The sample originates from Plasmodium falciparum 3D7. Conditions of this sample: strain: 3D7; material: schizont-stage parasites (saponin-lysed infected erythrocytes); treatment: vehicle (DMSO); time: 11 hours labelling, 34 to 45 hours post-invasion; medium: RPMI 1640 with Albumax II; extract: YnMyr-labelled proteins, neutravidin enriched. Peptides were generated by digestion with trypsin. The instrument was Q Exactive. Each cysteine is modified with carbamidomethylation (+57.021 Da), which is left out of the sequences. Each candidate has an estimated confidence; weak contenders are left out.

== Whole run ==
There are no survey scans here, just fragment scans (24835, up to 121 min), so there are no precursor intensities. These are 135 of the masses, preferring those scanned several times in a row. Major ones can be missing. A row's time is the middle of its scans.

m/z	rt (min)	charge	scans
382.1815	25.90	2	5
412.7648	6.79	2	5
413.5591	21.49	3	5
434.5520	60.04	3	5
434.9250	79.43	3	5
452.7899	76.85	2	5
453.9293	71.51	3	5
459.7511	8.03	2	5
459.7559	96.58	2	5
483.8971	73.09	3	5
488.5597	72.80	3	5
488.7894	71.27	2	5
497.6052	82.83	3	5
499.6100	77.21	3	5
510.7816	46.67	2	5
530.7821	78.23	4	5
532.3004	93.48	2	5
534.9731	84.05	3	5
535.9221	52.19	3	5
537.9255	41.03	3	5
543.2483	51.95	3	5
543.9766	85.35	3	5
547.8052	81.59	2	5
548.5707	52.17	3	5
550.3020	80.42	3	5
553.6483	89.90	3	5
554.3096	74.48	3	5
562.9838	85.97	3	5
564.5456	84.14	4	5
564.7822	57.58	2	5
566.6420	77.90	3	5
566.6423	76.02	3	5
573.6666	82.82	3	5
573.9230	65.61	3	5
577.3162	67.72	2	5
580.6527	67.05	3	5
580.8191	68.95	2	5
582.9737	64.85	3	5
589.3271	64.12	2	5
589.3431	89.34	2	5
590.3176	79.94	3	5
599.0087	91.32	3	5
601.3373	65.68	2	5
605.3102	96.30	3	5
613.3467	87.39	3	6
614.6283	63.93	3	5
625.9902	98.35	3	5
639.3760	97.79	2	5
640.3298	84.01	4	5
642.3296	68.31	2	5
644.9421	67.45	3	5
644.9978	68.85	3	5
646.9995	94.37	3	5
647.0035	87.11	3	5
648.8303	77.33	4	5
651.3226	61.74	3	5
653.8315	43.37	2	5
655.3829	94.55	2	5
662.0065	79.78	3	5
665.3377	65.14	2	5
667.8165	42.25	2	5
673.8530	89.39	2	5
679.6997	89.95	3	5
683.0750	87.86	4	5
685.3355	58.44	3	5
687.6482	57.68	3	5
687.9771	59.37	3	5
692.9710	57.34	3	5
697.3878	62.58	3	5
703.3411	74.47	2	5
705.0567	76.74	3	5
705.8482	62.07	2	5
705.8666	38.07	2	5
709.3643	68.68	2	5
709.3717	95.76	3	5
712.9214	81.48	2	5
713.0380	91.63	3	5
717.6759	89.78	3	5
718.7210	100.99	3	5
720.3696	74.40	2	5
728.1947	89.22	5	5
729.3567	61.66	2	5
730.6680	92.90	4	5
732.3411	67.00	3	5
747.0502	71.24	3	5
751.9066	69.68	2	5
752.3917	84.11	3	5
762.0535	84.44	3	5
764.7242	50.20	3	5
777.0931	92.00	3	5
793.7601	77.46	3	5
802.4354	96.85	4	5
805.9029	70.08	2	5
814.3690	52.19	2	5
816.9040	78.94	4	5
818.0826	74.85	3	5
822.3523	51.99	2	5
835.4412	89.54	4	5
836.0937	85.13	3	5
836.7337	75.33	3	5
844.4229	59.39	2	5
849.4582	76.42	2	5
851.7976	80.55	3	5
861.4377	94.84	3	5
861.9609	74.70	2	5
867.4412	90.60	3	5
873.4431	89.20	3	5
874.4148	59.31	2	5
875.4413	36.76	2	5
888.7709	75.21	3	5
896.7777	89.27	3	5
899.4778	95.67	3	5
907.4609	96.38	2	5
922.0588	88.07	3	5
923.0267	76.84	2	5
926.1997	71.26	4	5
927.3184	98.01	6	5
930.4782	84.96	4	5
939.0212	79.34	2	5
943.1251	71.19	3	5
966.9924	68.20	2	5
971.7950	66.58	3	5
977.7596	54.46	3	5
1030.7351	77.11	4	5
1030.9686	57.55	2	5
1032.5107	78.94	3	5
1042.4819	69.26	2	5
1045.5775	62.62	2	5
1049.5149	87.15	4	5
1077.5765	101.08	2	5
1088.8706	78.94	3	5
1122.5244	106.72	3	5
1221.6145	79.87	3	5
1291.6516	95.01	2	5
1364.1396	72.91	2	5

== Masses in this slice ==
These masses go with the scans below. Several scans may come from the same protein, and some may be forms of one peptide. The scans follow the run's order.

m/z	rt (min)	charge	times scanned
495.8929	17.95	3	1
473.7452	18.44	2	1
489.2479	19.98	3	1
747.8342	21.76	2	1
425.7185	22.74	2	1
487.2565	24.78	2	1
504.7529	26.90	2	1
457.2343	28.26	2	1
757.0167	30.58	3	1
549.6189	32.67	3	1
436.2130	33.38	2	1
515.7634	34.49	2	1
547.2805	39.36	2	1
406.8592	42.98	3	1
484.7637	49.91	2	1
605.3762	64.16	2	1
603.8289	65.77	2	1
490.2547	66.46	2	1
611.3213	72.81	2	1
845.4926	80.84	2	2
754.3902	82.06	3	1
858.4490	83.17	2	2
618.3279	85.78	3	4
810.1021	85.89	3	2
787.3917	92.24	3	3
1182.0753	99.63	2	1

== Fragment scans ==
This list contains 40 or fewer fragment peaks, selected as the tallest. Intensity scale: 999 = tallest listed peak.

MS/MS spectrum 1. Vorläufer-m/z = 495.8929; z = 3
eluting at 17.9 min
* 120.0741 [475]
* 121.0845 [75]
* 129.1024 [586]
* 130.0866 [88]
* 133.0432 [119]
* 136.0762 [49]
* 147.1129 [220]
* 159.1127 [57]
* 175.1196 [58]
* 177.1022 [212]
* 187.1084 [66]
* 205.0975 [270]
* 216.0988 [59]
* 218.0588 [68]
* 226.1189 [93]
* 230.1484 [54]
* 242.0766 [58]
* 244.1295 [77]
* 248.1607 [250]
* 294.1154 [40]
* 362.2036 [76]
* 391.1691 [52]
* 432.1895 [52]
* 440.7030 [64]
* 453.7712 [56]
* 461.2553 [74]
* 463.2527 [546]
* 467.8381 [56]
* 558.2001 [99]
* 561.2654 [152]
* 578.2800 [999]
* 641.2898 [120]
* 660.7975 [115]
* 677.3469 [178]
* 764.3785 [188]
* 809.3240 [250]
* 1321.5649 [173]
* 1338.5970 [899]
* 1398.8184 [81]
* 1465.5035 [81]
Best candidate: FGCDKNSVDTNTK
How sure: near certain, 99%
From: Erythrocyte binding antigen-175 (PF3D7_0731500, Q8IBE8)
Peak assignments:
y5: 578.2800
y12: 1338.5970
y1-H2O: 129.1024
y4: 463.2527
b2: 205.0975
b7: 809.3240
y2: 248.1607
y1: 147.1129
a2: 177.1022
y7: 764.3785
y6: 677.3469
y11++: 641.2898
Imm-C(cam): 133.0432
y12-H2O++: 660.7975
y1-NH3: 130.0866
internal DK: 244.1295
y3: 362.2036
internal GC: 218.0588
internal SV: 187.1084
internal TN: 216.0988
internal SV-CO: 159.1127
y2-H2O: 230.1484

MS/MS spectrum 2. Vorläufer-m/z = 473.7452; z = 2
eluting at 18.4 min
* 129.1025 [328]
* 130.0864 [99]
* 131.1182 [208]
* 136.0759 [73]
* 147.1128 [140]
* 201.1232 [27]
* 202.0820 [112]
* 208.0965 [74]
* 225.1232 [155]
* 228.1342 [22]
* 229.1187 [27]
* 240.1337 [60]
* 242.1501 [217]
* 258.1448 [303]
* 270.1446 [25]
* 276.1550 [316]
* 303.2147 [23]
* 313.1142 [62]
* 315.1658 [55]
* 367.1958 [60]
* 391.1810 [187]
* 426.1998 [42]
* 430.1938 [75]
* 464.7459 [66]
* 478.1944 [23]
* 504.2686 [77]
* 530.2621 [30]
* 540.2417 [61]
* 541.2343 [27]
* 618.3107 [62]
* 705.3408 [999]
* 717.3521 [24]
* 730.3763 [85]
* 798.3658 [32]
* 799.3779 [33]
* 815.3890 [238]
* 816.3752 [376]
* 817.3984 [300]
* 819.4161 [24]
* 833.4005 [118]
Best candidate: IQSNLDEK
How sure: near certain, 99%
From: GTP-binding protein, putative (PF3D7_1462300, Q8IKL1)
Peak assignments:
y6: 705.3408
y7-NH3: 816.3752
y1-H2O: 129.1025
y2: 276.1550
y2-H2O: 258.1448
y7-H2O: 815.3890
b2: 242.1501
y3: 391.1810
b2-NH3: 225.1232
y1: 147.1128
y7: 833.4005
internal SN: 202.0820
y1-NH3: 130.0864
y4: 504.2686
internal SNLD: 430.1938
y5: 618.3107
internal SNL: 315.1658
b4-NH3: 426.1998
internal LD-CO: 201.1232
internal LD: 229.1187
internal NL: 228.1342

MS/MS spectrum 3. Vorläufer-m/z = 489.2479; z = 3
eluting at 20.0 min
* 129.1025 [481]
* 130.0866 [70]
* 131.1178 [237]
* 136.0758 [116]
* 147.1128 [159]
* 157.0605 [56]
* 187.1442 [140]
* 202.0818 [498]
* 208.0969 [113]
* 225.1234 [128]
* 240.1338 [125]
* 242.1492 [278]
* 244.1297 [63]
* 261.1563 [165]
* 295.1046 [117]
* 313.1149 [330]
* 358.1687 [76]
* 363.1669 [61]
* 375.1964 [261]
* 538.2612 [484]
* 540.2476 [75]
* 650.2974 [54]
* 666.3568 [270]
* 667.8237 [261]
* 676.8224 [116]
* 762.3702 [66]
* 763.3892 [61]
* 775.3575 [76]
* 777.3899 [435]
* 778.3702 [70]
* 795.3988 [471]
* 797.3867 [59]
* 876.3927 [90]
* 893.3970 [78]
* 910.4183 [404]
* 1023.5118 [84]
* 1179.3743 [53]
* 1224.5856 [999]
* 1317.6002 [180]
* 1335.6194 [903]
Against scan 2, this peptide measures about 519.25 Da heavier. Shared peaks include scan 2's b2 and y1. Shifted by that mass: scan 2's y2 to 795.3988 (y6 here), y3 to 910.4183 (y7 here), y4 to 1023.5118 (y8 here), y6 to 1224.5856 (y10 here).
Best candidate: IQSNLDEKYNNK
How sure: near certain, 99%
From: GTP-binding protein, putative (PF3D7_1462300, Q8IKL1)
Peak assignments:
y10: 1224.5856
y11-NH3: 1335.6194
internal SN: 202.0818
y4: 538.2612
y1-H2O: 129.1025
y6: 795.3988
y6-H2O: 777.3899
y7: 910.4183
b2: 242.1492
y5: 666.3568
y3: 375.1964
y11-H2O++: 667.8237
y2: 261.1563
y1: 147.1128
b2-NH3: 225.1234
y11++: 676.8224
Imm-Y: 136.0758
y8: 1023.5118
y7-NH3: 893.3970
y3-NH3: 358.1687
y1-NH3: 130.0866
y6-NH3: 778.3702
y2-NH3: 244.1297

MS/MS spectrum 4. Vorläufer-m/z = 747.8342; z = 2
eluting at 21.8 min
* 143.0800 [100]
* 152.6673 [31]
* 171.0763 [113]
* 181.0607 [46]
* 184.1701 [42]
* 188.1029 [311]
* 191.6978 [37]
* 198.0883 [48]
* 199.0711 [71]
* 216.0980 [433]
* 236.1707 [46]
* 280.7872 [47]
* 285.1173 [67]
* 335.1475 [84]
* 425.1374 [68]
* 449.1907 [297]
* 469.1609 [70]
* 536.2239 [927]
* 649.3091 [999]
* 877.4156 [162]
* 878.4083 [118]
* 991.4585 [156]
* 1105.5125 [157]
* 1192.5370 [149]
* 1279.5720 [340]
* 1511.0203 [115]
Best candidate: NTSSNNEVLSNCR
How sure: near certain, 99%
From: Erythrocyte binding antigen-175 (PF3D7_0731500, Q8IBE8)
Peak assignments:
y5: 649.3091
y4: 536.2239
b2: 216.0980
y11: 1279.5720
a2: 188.1029
y3: 449.1907
y7: 877.4156
y9: 1105.5125
y8: 991.4585
y10: 1192.5370
y2: 335.1475
b2-NH3: 199.0711
b3-H2O: 285.1173
b2-H2O: 198.0883

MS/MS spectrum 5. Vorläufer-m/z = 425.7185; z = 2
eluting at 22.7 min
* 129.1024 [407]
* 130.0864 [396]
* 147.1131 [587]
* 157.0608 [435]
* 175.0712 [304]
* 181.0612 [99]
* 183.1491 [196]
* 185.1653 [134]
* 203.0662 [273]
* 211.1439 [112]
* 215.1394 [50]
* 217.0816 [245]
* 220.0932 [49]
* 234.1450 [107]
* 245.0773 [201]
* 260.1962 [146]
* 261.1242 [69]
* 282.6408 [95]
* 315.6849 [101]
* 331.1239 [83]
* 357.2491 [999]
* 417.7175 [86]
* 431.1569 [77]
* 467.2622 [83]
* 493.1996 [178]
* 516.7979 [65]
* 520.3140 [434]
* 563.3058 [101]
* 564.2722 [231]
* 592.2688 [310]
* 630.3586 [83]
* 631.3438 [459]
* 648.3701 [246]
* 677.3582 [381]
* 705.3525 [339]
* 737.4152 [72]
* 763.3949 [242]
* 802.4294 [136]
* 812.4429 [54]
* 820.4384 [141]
Best candidate: SDQYPIK
How sure: near certain, 99%
From: GTP-binding protein, putative (PF3D7_1462300, Q8IKL1)
Peak assignments:
y3: 357.2491
y1: 147.1131
y5-NH3: 631.3438
y4: 520.3140
y1-H2O: 129.1024
y1-NH3: 130.0864
a2: 175.0712
b2: 203.0662
y5: 648.3701
y6: 763.3949
internal PI-CO: 183.1491
y2: 260.1962
internal PI: 211.1439
b3: 331.1239
internal YP: 261.1242

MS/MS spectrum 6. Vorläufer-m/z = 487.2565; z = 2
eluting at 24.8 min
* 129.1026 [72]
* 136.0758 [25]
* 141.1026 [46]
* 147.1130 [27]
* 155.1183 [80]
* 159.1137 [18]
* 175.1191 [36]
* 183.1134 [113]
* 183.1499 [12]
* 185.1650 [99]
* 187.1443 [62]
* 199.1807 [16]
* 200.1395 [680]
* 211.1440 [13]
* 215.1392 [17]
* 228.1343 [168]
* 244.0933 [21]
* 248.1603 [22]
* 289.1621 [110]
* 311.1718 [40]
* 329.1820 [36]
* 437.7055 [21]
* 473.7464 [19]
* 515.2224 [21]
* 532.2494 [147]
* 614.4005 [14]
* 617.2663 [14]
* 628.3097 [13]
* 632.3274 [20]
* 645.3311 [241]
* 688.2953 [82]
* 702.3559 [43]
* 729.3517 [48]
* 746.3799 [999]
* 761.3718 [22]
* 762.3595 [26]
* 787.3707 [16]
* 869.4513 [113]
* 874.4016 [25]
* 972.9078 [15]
Best candidate: NITLNENR
How sure: very likely, 85%
Close rivals: anything else (long shot, 15%)
From: GTP-binding protein, putative (PF3D7_1462300, Q8IKL1)
Peak assignments:
y6: 746.3799
a2: 200.1395
y5: 645.3311
b2: 228.1343
y4: 532.2494
y2: 289.1621
internal IT-CO: 187.1443
y6-NH3: 729.3517
b3-H2O: 311.1718
b3: 329.1820
y1: 175.1191
y4-NH3: 515.2224
internal NE: 244.0933
internal IT: 215.1392
y5-NH3: 628.3097

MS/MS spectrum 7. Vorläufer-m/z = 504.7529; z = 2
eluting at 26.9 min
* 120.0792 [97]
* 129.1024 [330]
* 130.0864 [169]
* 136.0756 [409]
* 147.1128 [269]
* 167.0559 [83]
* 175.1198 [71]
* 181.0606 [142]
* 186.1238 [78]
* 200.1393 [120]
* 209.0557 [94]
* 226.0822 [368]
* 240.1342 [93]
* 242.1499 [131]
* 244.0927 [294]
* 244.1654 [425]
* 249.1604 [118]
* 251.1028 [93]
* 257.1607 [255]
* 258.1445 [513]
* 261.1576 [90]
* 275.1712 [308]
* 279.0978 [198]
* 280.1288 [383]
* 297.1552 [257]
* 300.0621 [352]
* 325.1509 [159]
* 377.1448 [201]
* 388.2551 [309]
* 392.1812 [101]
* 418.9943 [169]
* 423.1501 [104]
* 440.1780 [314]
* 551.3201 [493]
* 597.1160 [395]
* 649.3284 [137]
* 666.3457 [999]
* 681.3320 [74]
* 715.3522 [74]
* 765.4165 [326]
Best candidate: ENVDYIQK
How sure: near certain, 99%
From: Merozoite surface protein 9 (MSP9, Q8I5D2)
Peak assignments:
y5: 666.3457
y2-NH3: 258.1445
y4: 551.3201
Imm-Y: 136.0756
b2-H2O: 226.0822
y1-H2O: 129.1024
y6: 765.4165
b4-H2O: 440.1780
y3: 388.2551
y2: 275.1712
b2: 244.0927
y1: 147.1128
y2-H2O: 257.1607
internal DY: 279.0978
y1-NH3: 130.0864
b3-H2O: 325.1509
internal IQ: 242.1499
internal DYI: 392.1812
internal DY-CO: 251.1028

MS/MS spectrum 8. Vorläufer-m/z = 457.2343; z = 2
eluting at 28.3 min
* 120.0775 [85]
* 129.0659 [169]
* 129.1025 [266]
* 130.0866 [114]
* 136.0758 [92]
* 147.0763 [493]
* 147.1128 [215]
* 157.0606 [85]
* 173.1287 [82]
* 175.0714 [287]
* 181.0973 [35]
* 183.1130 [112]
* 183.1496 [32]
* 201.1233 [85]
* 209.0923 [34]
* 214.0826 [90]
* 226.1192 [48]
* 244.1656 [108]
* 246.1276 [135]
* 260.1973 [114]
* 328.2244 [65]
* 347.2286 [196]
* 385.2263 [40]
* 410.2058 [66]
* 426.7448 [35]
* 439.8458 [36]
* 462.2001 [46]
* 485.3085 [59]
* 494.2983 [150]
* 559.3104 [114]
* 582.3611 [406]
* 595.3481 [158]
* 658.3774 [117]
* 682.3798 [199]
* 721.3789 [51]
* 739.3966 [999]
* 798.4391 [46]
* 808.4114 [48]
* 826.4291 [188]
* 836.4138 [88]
Best candidate: SSGSTFSIK
How sure: near certain, 99%
From: GTP-binding protein, putative (PF3D7_1462300, Q8IKL1)
Peak assignments:
y7: 739.3966
a2: 147.0763
b2: 175.0714
y1-H2O: 129.1025
y1: 147.1128
y6: 682.3798
y3: 347.2286
y8: 826.4291
y5: 595.3481
y4: 494.2983
y2: 260.1973
y1-NH3: 130.0866
internal SI-H2O: 183.1130
b3-H2O: 214.0826
internal SI: 201.1233
b2-H2O: 157.0606
internal SI-CO: 173.1287

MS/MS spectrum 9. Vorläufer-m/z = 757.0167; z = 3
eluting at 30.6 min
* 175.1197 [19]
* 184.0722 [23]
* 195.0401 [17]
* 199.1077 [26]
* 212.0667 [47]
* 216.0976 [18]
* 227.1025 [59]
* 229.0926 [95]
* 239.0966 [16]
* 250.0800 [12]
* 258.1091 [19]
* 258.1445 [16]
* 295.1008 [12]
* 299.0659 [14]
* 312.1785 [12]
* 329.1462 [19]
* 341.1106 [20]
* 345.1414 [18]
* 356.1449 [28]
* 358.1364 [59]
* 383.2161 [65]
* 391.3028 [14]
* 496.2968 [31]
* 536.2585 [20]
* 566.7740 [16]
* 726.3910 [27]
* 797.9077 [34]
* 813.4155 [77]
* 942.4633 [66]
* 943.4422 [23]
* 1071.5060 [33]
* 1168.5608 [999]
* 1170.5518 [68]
Best candidate: NNEQTSQEAVPEESTEIAHR
How sure: near certain, 99%
From: Erythrocyte binding antigen-175 (PF3D7_0731500, Q8IBE8)
Peak assignments:
y10: 1168.5608
b2: 229.0926
y7: 813.4155
y8: 942.4633
y3: 383.2161
b3: 358.1364
internal PE: 227.1025
b2-NH3: 212.0667
y9: 1071.5060
y4: 496.2968
internal PEE: 356.1449
y6: 726.3910
internal PE-CO: 199.1077
b3-NH3: 341.1106
y9++: 536.2585
internal QEA: 329.1462
internal EQ: 258.1091
y1: 175.1197
internal SQ: 216.0976
internal SQE: 345.1414
y2: 312.1785

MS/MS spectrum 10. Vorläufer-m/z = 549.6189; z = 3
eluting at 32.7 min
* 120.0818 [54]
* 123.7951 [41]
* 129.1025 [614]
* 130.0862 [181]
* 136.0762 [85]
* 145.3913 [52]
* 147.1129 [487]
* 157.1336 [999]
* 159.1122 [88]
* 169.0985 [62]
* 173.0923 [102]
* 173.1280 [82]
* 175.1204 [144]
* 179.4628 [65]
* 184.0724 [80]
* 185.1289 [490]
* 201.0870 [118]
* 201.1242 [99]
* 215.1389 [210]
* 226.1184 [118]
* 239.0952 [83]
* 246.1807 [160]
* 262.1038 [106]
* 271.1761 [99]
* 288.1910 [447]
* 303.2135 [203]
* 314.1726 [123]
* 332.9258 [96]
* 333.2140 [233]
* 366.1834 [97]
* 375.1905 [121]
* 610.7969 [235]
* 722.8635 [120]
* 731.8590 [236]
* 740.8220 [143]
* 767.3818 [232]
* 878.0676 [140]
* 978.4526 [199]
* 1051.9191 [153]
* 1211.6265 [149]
Best candidate: LAEINKCENEISVK
How sure: near certain, 99%
From: Erythrocyte binding antigen-175 (PF3D7_0731500, Q8IBE8)
Peak assignments:
a2: 157.1336
y1-H2O: 129.1025
b2: 185.1289
y1: 147.1129
y12++: 731.8590
y10++: 610.7969
y3: 333.2140
y13++: 767.3818
y4-NH3++: 215.1389
y8: 978.4526
y1-NH3: 130.0862
y2: 246.1807
b3: 314.1726
y12-H2O++: 722.8635
internal AE: 201.0870
internal AE-CO: 173.0923
internal IS: 201.1242
internal IS-CO: 173.1280

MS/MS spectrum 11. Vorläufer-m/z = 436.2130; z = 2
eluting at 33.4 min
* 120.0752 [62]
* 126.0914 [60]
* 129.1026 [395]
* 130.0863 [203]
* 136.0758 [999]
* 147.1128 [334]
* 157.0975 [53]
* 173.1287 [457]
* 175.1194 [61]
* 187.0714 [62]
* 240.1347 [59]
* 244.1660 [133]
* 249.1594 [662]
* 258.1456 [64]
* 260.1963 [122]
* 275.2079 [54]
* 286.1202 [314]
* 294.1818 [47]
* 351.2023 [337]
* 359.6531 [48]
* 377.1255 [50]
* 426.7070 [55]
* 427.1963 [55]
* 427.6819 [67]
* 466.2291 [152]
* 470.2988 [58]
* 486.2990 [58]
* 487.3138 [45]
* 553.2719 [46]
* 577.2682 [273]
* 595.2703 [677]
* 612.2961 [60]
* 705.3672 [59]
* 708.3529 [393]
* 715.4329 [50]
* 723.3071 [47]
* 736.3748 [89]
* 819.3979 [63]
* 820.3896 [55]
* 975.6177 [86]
Best candidate: YIEN[Deamidated]GFK
How sure: near certain, 99%
From: GTP-binding protein, putative (PF3D7_1462300, Q8IKL1)
Peak assignments:
Imm-Y: 136.0758
y5: 595.2703
a2: 249.1594
y1-H2O: 129.1026
y6: 708.3529
y3: 351.2023
y1: 147.1128
y1-NH3: 130.0863
y4: 466.2291
y2: 294.1818

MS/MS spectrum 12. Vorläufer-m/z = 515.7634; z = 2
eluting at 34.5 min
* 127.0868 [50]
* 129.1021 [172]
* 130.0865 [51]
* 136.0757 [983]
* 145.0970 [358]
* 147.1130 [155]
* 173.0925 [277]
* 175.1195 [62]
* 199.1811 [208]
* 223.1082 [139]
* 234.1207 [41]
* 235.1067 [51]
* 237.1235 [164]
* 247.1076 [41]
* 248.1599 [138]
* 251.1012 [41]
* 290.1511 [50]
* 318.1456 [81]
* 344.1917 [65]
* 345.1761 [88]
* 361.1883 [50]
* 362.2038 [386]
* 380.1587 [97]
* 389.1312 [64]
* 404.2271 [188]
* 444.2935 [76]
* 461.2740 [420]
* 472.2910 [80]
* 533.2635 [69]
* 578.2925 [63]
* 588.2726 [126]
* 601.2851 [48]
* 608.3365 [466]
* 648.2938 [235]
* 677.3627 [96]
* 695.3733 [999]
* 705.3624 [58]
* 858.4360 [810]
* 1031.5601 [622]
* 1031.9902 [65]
Best candidate: ATYSFVNTK
How sure: near certain, 99%
From: Merozoite surface protein 9 (MSP9, Q8I5D2)
Peak assignments:
y6: 695.3733
Imm-Y: 136.0757
y7: 858.4360
y5: 608.3365
y4: 461.2740
y3: 362.2038
a2: 145.0970
b2: 173.0925
y1-H2O: 129.1021
y1: 147.1130
internal YS-CO: 223.1082
y2: 248.1599
y6-H2O: 677.3627
y3-NH3: 345.1761
b3-H2O: 318.1456
y3-H2O: 344.1917
internal SF: 235.1067
y1-NH3: 130.0865
internal FVN: 361.1883
internal YS: 251.1012

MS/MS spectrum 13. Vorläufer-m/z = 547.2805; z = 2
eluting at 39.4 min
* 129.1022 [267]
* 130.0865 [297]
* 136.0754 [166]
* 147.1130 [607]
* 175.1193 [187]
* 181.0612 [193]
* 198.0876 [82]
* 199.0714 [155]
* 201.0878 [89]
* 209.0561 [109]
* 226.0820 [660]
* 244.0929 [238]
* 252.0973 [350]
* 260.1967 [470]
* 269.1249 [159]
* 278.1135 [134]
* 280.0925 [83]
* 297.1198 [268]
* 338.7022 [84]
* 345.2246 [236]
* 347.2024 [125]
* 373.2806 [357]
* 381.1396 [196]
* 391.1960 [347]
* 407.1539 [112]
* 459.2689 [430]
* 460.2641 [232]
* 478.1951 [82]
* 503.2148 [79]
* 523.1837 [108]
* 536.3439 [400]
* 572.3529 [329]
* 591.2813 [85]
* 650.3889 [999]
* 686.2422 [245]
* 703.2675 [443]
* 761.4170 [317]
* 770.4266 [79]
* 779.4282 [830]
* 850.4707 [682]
Best candidate: ENAENYLIK
How sure: near certain, 99%
From: Erythrocyte binding antigen-175 (PF3D7_0731500, Q8IBE8)
Peak assignments:
y5: 650.3889
y6: 779.4282
y7: 850.4707
b2-H2O: 226.0820
y1: 147.1130
y2: 260.1967
b6-H2O: 703.2675
y4: 536.3439
y3: 373.2806
internal NYL: 391.1960
y6-H2O: 761.4170
y1-NH3: 130.0865
b3-H2O: 297.1198
y1-H2O: 129.1022
b2: 244.0929
Imm-Y: 136.0754
internal NY: 278.1135
internal ENY: 407.1539
internal AE: 201.0878
internal AENY: 478.1951

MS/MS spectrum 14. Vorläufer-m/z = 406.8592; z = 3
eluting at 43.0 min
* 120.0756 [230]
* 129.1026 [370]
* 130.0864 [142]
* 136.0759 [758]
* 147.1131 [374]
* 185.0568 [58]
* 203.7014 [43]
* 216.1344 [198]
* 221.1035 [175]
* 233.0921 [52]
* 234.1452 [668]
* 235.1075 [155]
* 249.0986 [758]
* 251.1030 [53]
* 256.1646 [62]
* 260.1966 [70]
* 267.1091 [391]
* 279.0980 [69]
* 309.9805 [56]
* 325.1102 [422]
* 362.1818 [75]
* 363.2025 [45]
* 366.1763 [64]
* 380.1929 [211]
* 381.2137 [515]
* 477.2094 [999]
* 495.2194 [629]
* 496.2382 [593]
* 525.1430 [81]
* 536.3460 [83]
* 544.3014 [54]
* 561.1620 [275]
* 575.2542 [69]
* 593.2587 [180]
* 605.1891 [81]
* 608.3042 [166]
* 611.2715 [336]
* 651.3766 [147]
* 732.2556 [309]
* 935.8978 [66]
Best candidate: EHIDLDDFSK
How sure: near certain, 99%
From: Erythrocyte binding antigen-175 (PF3D7_0731500, Q8IBE8)
Peak assignments:
b4-H2O: 477.2094
b2-H2O: 249.0986
y2: 234.1452
b4: 495.2194
y4: 496.2382
y3: 381.2137
b2: 267.1091
y1: 147.1131
y1-H2O: 129.1026
y5: 611.2715
b3: 380.1929
y2-H2O: 216.1344
y5-H2O: 593.2587
b5: 608.3042
internal FS: 235.1075
y1-NH3: 130.0864
b3-H2O: 362.1818
internal HID: 366.1763
y3-H2O: 363.2025

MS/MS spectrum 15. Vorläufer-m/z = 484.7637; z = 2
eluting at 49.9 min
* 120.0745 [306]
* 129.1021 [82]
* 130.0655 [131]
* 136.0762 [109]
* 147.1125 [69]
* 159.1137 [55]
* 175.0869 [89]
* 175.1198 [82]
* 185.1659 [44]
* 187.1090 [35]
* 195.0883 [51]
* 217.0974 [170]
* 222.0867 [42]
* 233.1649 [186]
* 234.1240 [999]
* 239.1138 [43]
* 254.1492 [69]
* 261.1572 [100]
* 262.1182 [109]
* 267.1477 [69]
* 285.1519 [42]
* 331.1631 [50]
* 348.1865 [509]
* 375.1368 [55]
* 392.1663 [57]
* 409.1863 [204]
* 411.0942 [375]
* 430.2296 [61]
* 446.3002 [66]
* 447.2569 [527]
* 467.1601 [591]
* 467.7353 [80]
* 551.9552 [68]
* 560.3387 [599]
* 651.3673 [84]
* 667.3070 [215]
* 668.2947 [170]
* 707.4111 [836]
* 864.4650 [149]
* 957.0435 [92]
Best candidate: NFFIVNSK
How sure: near certain, 99%
From: V-type proton ATPase subunit F (PF3D7_1140100, Q8IHW4)
Peak assignments:
a2: 234.1240
y6: 707.4111
y5: 560.3387
y4: 447.2569
y3: 348.1865
b3: 409.1863
internal FI-CO: 233.1649
b2: 262.1182
internal FI: 261.1572
y1-H2O: 129.1021
y1: 147.1125
y4-NH3: 430.2296
y3-NH3: 331.1631

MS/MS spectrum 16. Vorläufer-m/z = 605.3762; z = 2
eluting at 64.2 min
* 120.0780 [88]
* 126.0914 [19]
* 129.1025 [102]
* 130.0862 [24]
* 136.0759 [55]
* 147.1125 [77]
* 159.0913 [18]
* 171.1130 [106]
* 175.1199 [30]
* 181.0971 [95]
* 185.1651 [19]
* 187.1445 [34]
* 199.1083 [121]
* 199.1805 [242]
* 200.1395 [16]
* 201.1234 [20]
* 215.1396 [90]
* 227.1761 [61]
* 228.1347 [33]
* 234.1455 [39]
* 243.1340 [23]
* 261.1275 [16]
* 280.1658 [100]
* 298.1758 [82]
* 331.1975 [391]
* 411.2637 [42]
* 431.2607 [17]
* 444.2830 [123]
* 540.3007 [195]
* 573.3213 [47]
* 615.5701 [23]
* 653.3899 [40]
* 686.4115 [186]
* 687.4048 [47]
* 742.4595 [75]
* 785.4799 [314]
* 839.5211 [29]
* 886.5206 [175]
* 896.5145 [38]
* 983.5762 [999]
Best candidate: ILPTVLEIPSK
How sure: near certain, 99%
From: V-type proton ATPase subunit F (PF3D7_1140100, Q8IHW4)
Peak assignments:
y9: 983.5762
y3: 331.1975
y7: 785.4799
a2: 199.1805
internal PTVLE: 540.3007
y6: 686.4115
y8: 886.5206
y4: 444.2830
internal PT: 199.1083
internal PT-CO: 171.1130
y1-H2O: 129.1025
internal PTV-H2O: 280.1658
internal PT-H2O: 181.0971
internal LE-CO: 215.1396
internal PTV: 298.1758
y1: 147.1125
b2: 227.1761
y5: 573.3213
internal LPTV: 411.2637
internal PTVLEI: 653.3899
y2: 234.1455
y1-NH3: 130.0862
internal LE: 243.1340
internal TV: 201.1234

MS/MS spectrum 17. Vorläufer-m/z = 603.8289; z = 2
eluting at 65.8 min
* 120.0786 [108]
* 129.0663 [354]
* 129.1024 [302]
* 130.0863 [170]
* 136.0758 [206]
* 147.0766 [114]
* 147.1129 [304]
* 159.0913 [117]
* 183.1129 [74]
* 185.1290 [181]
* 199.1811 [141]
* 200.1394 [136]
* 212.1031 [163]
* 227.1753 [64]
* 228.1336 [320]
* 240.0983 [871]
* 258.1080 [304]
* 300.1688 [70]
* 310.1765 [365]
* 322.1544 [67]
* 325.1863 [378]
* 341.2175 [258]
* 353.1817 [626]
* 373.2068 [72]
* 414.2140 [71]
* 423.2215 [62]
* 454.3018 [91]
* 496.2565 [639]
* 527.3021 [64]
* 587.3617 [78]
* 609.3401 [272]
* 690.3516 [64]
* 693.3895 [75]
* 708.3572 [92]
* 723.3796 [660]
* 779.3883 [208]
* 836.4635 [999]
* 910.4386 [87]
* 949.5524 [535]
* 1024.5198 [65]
Best candidate: EQILNIWYK
How sure: near certain, 99%
From: GTP-binding protein, putative (PF3D7_1462300, Q8IKL1)
Peak assignments:
y6: 836.4635
b2-H2O: 240.0983
y5: 723.3796
y3: 496.2565
b3-H2O: 353.1817
y7: 949.5524
y2: 310.1765
internal LN: 228.1336
y1: 147.1129
b2: 258.1080
y1-H2O: 129.1024
y4: 609.3401
internal ILN: 341.2175
Imm-Y: 136.0758
y1-NH3: 130.0863
internal IL-CO: 199.1811
internal LN-CO: 200.1394
Imm-W: 159.0913
internal ILNI: 454.3018
b6-H2O: 693.3895
internal NIW: 414.2140
internal IW: 300.1688
internal IL: 227.1753
internal LNIW: 527.3021

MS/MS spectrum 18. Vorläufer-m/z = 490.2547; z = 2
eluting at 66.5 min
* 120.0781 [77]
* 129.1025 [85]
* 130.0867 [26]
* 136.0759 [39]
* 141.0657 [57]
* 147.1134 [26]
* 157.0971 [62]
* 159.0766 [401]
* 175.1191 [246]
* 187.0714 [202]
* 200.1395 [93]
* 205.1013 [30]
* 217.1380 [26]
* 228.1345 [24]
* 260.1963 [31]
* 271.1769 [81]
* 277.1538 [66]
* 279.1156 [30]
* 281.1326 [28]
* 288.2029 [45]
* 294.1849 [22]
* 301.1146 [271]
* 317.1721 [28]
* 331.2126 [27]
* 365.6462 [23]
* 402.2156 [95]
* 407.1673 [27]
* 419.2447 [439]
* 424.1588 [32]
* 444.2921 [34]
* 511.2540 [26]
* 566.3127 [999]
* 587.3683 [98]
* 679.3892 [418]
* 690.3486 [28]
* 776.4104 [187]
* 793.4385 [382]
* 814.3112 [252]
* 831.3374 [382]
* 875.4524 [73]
Best candidate: DANLFMLR
How sure: near certain, 99%
From: GTP-binding protein, putative (PF3D7_1462300, Q8IKL1)
Peak assignments:
y4: 566.3127
y3: 419.2447
a2: 159.0766
y6: 793.4385
b3: 301.1146
y1: 175.1191
b2: 187.0714
y6-NH3: 776.4104
y3-NH3: 402.2156
internal NL-CO: 200.1395
y2-NH3: 271.1769
y2: 288.2029
internal FM: 279.1156
internal NL: 228.1345

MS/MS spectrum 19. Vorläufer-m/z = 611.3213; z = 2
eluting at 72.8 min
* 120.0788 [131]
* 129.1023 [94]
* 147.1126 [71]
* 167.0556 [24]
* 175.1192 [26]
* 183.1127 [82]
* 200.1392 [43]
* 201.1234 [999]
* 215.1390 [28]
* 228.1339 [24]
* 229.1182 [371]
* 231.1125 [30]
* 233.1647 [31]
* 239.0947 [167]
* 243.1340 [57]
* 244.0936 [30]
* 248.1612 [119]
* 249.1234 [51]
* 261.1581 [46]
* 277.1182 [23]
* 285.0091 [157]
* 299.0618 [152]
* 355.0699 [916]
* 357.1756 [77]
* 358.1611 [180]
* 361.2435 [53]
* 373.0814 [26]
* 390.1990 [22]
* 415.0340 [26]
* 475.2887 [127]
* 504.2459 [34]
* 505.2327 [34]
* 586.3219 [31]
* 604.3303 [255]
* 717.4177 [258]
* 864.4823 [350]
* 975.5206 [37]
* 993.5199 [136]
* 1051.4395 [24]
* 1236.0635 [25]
Best candidate: DLEFIENITK
How sure: near certain, 99%
From: GTP-binding protein, putative (PF3D7_1462300, Q8IKL1)
Peak assignments:
a2: 201.1234
b2: 229.1182
y7: 864.4823
y6: 717.4177
y5: 604.3303
b3: 358.1611
y8: 993.5199
Imm-F: 120.0788
y4: 475.2887
y2: 248.1612
y1-H2O: 129.1023
internal IEN: 357.1756
y1: 147.1126
internal LE: 243.1340
y3: 361.2435
internal EF-CO: 249.1234
internal FI: 261.1581
internal NI-CO: 200.1392
y8-H2O: 975.5206
internal FIEN: 504.2459
b4: 505.2327
y5-H2O: 586.3219
internal FI-CO: 233.1647
internal EN: 244.0936
internal IT: 215.1390
internal NI: 228.1339
internal EF: 277.1182

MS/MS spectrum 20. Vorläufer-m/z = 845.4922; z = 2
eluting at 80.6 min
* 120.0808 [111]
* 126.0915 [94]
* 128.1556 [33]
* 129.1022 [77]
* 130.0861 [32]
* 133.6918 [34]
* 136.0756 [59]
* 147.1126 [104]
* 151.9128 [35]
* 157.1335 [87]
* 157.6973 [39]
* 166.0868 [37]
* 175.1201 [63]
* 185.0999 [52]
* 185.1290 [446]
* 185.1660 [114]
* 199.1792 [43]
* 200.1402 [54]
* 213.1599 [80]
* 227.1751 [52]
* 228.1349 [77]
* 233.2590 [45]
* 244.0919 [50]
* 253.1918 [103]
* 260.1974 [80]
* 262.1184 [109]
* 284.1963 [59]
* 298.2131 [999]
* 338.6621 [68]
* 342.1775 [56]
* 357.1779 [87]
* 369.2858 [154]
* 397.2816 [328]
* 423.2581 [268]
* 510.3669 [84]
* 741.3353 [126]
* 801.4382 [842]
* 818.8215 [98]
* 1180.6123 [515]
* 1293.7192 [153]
Best candidate: ALIVLSSNIENIYIK
How sure: near certain, 99%
From: GTP-binding protein, putative (PF3D7_1462300, Q8IKL1)
Peak assignments:
b3: 298.2131
y10: 1180.6123
b2: 185.1290
b4: 397.2816
y3: 423.2581
a4: 369.2858
y11: 1293.7192
internal IV-CO: 185.1660
y1: 147.1126
a2: 157.1335
internal NIE: 357.1779
b5: 510.3669
y2: 260.1974
internal IV: 213.1599
y1-H2O: 129.1022
internal NI: 228.1349
Imm-Y: 136.0756
internal NI-CO: 200.1402
internal LI: 227.1751
internal EN: 244.0919
internal LI-CO: 199.1792
y1-NH3: 130.0861

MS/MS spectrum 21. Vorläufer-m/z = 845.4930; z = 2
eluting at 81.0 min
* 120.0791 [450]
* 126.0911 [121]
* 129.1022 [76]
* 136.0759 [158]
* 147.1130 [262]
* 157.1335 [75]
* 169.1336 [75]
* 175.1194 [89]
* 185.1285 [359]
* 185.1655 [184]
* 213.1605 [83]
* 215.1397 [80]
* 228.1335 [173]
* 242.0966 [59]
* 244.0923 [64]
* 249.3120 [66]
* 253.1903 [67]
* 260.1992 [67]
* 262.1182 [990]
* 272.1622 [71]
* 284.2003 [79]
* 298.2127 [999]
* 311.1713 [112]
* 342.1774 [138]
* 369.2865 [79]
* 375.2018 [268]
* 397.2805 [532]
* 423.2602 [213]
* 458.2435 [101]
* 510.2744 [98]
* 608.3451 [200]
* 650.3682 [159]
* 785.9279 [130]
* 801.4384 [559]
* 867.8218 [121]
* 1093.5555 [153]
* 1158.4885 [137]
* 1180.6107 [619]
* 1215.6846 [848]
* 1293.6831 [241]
The same precursor as scan 20 and at about the same time. Shared peaks include scan 20's b2, b3, b4, y1, y2, y3 and y10.
Best candidate: ALIVLSSNIENIYIK
How sure: near certain, 99%
From: GTP-binding protein, putative (PF3D7_1462300, Q8IKL1)
Peak assignments:
b3: 298.2127
y10: 1180.6107
b4: 397.2805
b2: 185.1285
y1: 147.1130
y3: 423.2602
Imm-Y: 136.0759
a4: 369.2865
y1-H2O: 129.1022
a2: 157.1335
y2: 260.1992

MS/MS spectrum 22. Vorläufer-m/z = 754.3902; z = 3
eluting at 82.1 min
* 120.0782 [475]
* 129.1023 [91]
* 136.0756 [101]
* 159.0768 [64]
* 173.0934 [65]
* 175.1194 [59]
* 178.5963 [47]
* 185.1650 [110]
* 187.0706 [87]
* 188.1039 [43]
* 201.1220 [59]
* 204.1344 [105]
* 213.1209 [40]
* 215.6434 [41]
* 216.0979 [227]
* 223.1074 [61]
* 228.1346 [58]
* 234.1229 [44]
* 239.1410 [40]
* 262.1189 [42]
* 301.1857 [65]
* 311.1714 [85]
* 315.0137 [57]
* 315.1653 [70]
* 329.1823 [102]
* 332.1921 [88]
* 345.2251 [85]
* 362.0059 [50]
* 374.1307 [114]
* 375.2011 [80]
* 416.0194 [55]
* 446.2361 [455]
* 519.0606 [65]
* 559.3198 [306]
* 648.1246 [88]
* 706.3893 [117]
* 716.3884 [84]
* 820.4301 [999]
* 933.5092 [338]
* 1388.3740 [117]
Best candidate: NTLAQSGGLGSNDLINFLNQGK
How sure: very likely, 90%
From: Merozoite surface protein 9 (MSP9, Q8I5D2)
Peak assignments:
y7: 820.4301
y4: 446.2361
y8: 933.5092
y5: 559.3198
b2: 216.0979
y6: 706.3893
internal GSND: 374.1307
y2: 204.1344
b3: 329.1823
y1-H2O: 129.1023
y3: 332.1921
b3-H2O: 311.1714
internal INF: 375.2011
y3-NH3: 315.1653
a3: 301.1857
internal IN: 228.1346
internal NF-CO: 234.1229
a2: 188.1039
internal NF: 262.1189

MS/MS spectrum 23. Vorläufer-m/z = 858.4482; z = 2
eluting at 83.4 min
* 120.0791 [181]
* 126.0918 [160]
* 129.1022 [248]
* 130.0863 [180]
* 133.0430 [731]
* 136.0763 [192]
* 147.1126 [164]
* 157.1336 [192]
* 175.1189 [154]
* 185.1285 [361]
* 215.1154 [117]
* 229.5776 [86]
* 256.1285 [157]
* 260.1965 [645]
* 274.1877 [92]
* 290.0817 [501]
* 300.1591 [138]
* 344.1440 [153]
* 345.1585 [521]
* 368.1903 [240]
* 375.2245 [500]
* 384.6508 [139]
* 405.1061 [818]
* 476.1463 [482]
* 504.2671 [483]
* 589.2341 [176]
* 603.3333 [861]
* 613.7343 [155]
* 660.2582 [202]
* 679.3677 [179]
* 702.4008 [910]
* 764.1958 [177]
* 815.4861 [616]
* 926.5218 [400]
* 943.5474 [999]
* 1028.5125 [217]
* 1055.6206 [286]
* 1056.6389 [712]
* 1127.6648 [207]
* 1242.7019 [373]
Best candidate: IACEDALQIVVEDIK
How sure: near certain, 99%
From: GTP-binding protein, putative (PF3D7_1462300, Q8IKL1)
Peak assignments:
y8: 943.5474
y6: 702.4008
y5: 603.3333
internal CED: 405.1061
Imm-C(cam): 133.0430
y9: 1056.6389
y2: 260.1965
y7: 815.4861
b3: 345.1585
internal CE: 290.0817
y3: 375.2245
y4: 504.2671
internal ACED: 476.1463
y8-NH3: 926.5218
y11: 1242.7019
b2: 185.1285
y1-H2O: 129.1022
y10: 1127.6648
b6: 660.2582
a2: 157.1336
y1-NH3: 130.0863
b5: 589.2341
y1: 147.1126
internal VED: 344.1440

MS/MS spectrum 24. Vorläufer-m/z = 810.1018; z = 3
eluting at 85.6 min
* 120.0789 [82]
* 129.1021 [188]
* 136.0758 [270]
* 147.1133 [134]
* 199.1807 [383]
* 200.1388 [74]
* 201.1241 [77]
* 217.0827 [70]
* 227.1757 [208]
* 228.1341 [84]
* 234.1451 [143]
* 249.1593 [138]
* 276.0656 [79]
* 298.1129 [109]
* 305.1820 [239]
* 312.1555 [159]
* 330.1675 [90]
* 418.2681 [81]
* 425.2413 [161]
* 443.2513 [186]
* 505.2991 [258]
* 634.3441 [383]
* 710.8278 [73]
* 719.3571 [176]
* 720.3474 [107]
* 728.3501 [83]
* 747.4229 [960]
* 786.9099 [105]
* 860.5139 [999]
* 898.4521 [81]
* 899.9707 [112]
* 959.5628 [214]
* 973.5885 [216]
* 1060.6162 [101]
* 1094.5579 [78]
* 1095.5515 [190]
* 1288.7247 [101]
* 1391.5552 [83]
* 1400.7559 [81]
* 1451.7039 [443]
Best candidate: ILDTLNNNLENNSLILESIASK
How sure: near certain, 99%
From: GTP-binding protein, putative (PF3D7_1462300, Q8IKL1)
Peak assignments:
y8: 860.5139
y7: 747.4229
y6: 634.3441
a2: 199.1807
y5: 505.2991
y3: 305.1820
y9: 973.5885
b2: 227.1757
y1-H2O: 129.1021
b4: 443.2513
b4-H2O: 425.2413
internal LDT-H2O: 312.1555
y2: 234.1451
y1: 147.1133
y12: 1288.7247
y10: 1060.6162
internal LDT: 330.1675
internal LN: 228.1341
b8: 898.4521
y4: 418.2681
y4-NH3++: 201.1241
internal LN-CO: 200.1388
internal DT: 217.0827

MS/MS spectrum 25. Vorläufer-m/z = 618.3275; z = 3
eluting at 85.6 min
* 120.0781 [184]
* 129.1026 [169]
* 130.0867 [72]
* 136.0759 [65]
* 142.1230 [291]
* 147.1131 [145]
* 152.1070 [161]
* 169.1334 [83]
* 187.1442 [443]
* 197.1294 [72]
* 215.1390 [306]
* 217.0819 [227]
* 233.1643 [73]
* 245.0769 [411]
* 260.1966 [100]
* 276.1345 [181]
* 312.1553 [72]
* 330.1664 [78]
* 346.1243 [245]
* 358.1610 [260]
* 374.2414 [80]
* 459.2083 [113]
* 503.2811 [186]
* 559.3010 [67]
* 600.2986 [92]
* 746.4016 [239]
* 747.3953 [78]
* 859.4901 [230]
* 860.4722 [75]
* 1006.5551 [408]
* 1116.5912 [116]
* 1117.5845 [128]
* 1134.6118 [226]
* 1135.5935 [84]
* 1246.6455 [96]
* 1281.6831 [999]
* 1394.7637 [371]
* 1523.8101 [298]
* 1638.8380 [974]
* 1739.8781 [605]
Best candidate: LTDEIFQFIKDENLK
How sure: near certain, 99%
From: GTP-binding protein, putative (PF3D7_1462300, Q8IKL1)
Peak assignments:
y10: 1281.6831
y13: 1638.8380
y14: 1739.8781
a2: 187.1442
internal DE: 245.0769
y8: 1006.5551
y11: 1394.7637
b2: 215.1390
y12: 1523.8101
internal DEI: 358.1610
internal TDE: 346.1243
y6: 746.4016
y7: 859.4901
internal TD: 217.0819
y9: 1134.6118
y4: 503.2811
Imm-F: 120.0781
internal FQ: 276.1345
y1-H2O: 129.1026
y1: 147.1131
y9-NH3: 1117.5845
y9-H2O: 1116.5912
b4: 459.2083
y2: 260.1966
y5-H2O: 600.2986
y3: 374.2414
b3: 330.1664
y1-NH3: 130.0867
b3-H2O: 312.1553
b2-H2O: 197.1294
y9-NH3++: 559.3010

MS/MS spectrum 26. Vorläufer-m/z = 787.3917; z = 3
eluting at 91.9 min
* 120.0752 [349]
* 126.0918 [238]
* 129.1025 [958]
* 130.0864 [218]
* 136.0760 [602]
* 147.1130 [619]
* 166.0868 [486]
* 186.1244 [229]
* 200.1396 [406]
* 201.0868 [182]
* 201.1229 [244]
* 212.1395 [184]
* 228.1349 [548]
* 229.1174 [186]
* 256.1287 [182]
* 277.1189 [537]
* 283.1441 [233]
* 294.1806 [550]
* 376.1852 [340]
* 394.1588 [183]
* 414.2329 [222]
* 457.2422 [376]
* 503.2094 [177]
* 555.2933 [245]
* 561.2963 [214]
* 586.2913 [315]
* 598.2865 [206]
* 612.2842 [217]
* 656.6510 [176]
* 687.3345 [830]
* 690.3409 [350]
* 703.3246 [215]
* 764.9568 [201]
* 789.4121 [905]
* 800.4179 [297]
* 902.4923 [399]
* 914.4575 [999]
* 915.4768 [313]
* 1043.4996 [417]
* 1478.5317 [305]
Best candidate: GKEVFEVLAENTENITEYFK
How sure: near certain, 99%
From: GTP-binding protein, putative (PF3D7_1462300, Q8IKL1)
Peak assignments:
y7: 914.4575
y1-H2O: 129.1025
b7: 789.4121
y5: 687.3345
y1: 147.1130
Imm-Y: 136.0760
y2: 294.1806
internal NI: 228.1349
internal FE: 277.1189
y8: 1043.4996
internal NI-CO: 200.1396
b8: 902.4923
y3: 457.2422
b6: 690.3409
internal EVF: 376.1852
y4: 586.2913
y6: 800.4179
internal EV-CO: 201.1229
b2: 186.1244
b4: 414.2329
y1-NH3: 130.0864
b5: 561.2963
internal EV: 229.1174
internal TEY: 394.1588
internal AE: 201.0868

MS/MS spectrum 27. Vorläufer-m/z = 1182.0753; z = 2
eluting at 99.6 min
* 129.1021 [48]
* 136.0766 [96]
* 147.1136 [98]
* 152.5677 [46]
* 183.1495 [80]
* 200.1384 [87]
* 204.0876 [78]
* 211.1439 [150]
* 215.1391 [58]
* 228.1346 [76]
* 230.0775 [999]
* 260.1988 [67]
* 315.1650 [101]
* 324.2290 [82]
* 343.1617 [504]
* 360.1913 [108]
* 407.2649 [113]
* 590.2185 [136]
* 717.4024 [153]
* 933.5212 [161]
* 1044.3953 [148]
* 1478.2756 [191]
Best candidate: DNICSPLINNTFQEFYFLK
How sure: very likely, 90%
From: GTP-binding protein, putative (PF3D7_1462300, Q8IKL1)
Peak assignments:
b2: 230.0775
b3: 343.1617
y5: 717.4024
internal PL: 211.1439
b5: 590.2185
y3: 407.2649
a3: 315.1650
y1: 147.1136
Imm-Y: 136.0766
internal NI-CO: 200.1384
internal PLI: 324.2290
internal PL-CO: 183.1495
internal NI: 228.1346
y2: 260.1988
y1-H2O: 129.1021

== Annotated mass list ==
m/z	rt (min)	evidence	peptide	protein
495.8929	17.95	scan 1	FGCDKNSVDTNTK	Erythrocyte binding antigen-175 (Q8IBE8)
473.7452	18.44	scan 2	IQSNLDEK	GTP-binding protein, putative (Q8IKL1)
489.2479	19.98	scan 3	IQSNLDEKYNNK	GTP-binding protein, putative (Q8IKL1)
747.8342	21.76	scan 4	NTSSNNEVLSNCR	Erythrocyte binding antigen-175 (Q8IBE8)
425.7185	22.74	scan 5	SDQYPIK	GTP-binding protein, putative (Q8IKL1)
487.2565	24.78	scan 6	NITLNENR	GTP-binding protein, putative (Q8IKL1)
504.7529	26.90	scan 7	ENVDYIQK	MSP9
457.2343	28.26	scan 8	SSGSTFSIK	GTP-binding protein, putative (Q8IKL1)
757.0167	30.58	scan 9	NNEQTSQEAVPEESTEIAHR	Erythrocyte binding antigen-175 (Q8IBE8)
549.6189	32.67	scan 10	LAEINKCENEISVK	Erythrocyte binding antigen-175 (Q8IBE8)
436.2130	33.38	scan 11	YIEN[Deamidated]GFK	GTP-binding protein, putative (Q8IKL1)
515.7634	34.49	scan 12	ATYSFVNTK	MSP9
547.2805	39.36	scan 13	ENAENYLIK	Erythrocyte binding antigen-175 (Q8IBE8)
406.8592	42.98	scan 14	EHIDLDDFSK	Erythrocyte binding antigen-175 (Q8IBE8)
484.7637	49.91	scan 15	NFFIVNSK	V-type proton ATPase subunit F (Q8IHW4)
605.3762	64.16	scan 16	ILPTVLEIPSK	V-type proton ATPase subunit F (Q8IHW4)
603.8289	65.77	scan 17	EQILNIWYK	GTP-binding protein, putative (Q8IKL1)
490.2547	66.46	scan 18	DANLFMLR	GTP-binding protein, putative (Q8IKL1)
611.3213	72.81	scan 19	DLEFIENITK	GTP-binding protein, putative (Q8IKL1)
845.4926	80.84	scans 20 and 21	ALIVLSSNIENIYIK	GTP-binding protein, putative (Q8IKL1)
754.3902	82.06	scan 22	NTLAQSGGLGSNDLINFLNQGK	MSP9
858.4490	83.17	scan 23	IACEDALQIVVEDIK	GTP-binding protein, putative (Q8IKL1)
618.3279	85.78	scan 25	LTDEIFQFIKDENLK	GTP-binding protein, putative (Q8IKL1)
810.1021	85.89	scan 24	ILDTLNNNLENNSLILESIASK	GTP-binding protein, putative (Q8IKL1)
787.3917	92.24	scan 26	GKEVFEVLAENTENITEYFK	GTP-binding protein, putative (Q8IKL1)
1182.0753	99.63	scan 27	DNICSPLINNTFQEFYFLK	GTP-binding protein, putative (Q8IKL1)

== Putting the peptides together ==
- Scans 1, 4, 9, 10, 13 and 14: 6 peptides of Erythrocyte binding antigen-175 (PF3D7_0731500, Q8IBE8). These scans cover residues 147-159, 392-400, 450-472, 755-774 and 1344-1357 of its 1502 residues.
- Scans 2, 3, 5, 6, 8, 11, 17, 18, 19, 20, 21, 23, 24, 25, 26 and 27: 15 peptides of GTP-binding protein, putative (PF3D7_1462300, Q8IKL1). These scans cover residues 190-196, 324-341, 346-354, 361-382, 732-740, 787-801, 804-810, 847-865, 868-875, 887-906, 1035-1049, 1087-1101 and 1108-1119 of its 1357 residues.
- Scans 7, 12 and 22: 3 peptides of Merozoite surface protein 9 (MSP9, Q8I5D2). These scans cover residues 167-174, 187-195 and 312-333 of its 743 residues.
- Scans 15 and 16: 2 peptides of V-type proton ATPase subunit F (PF3D7_1140100, Q8IHW4). These scans cover residues 43-50 and 92-102 of its 128 residues.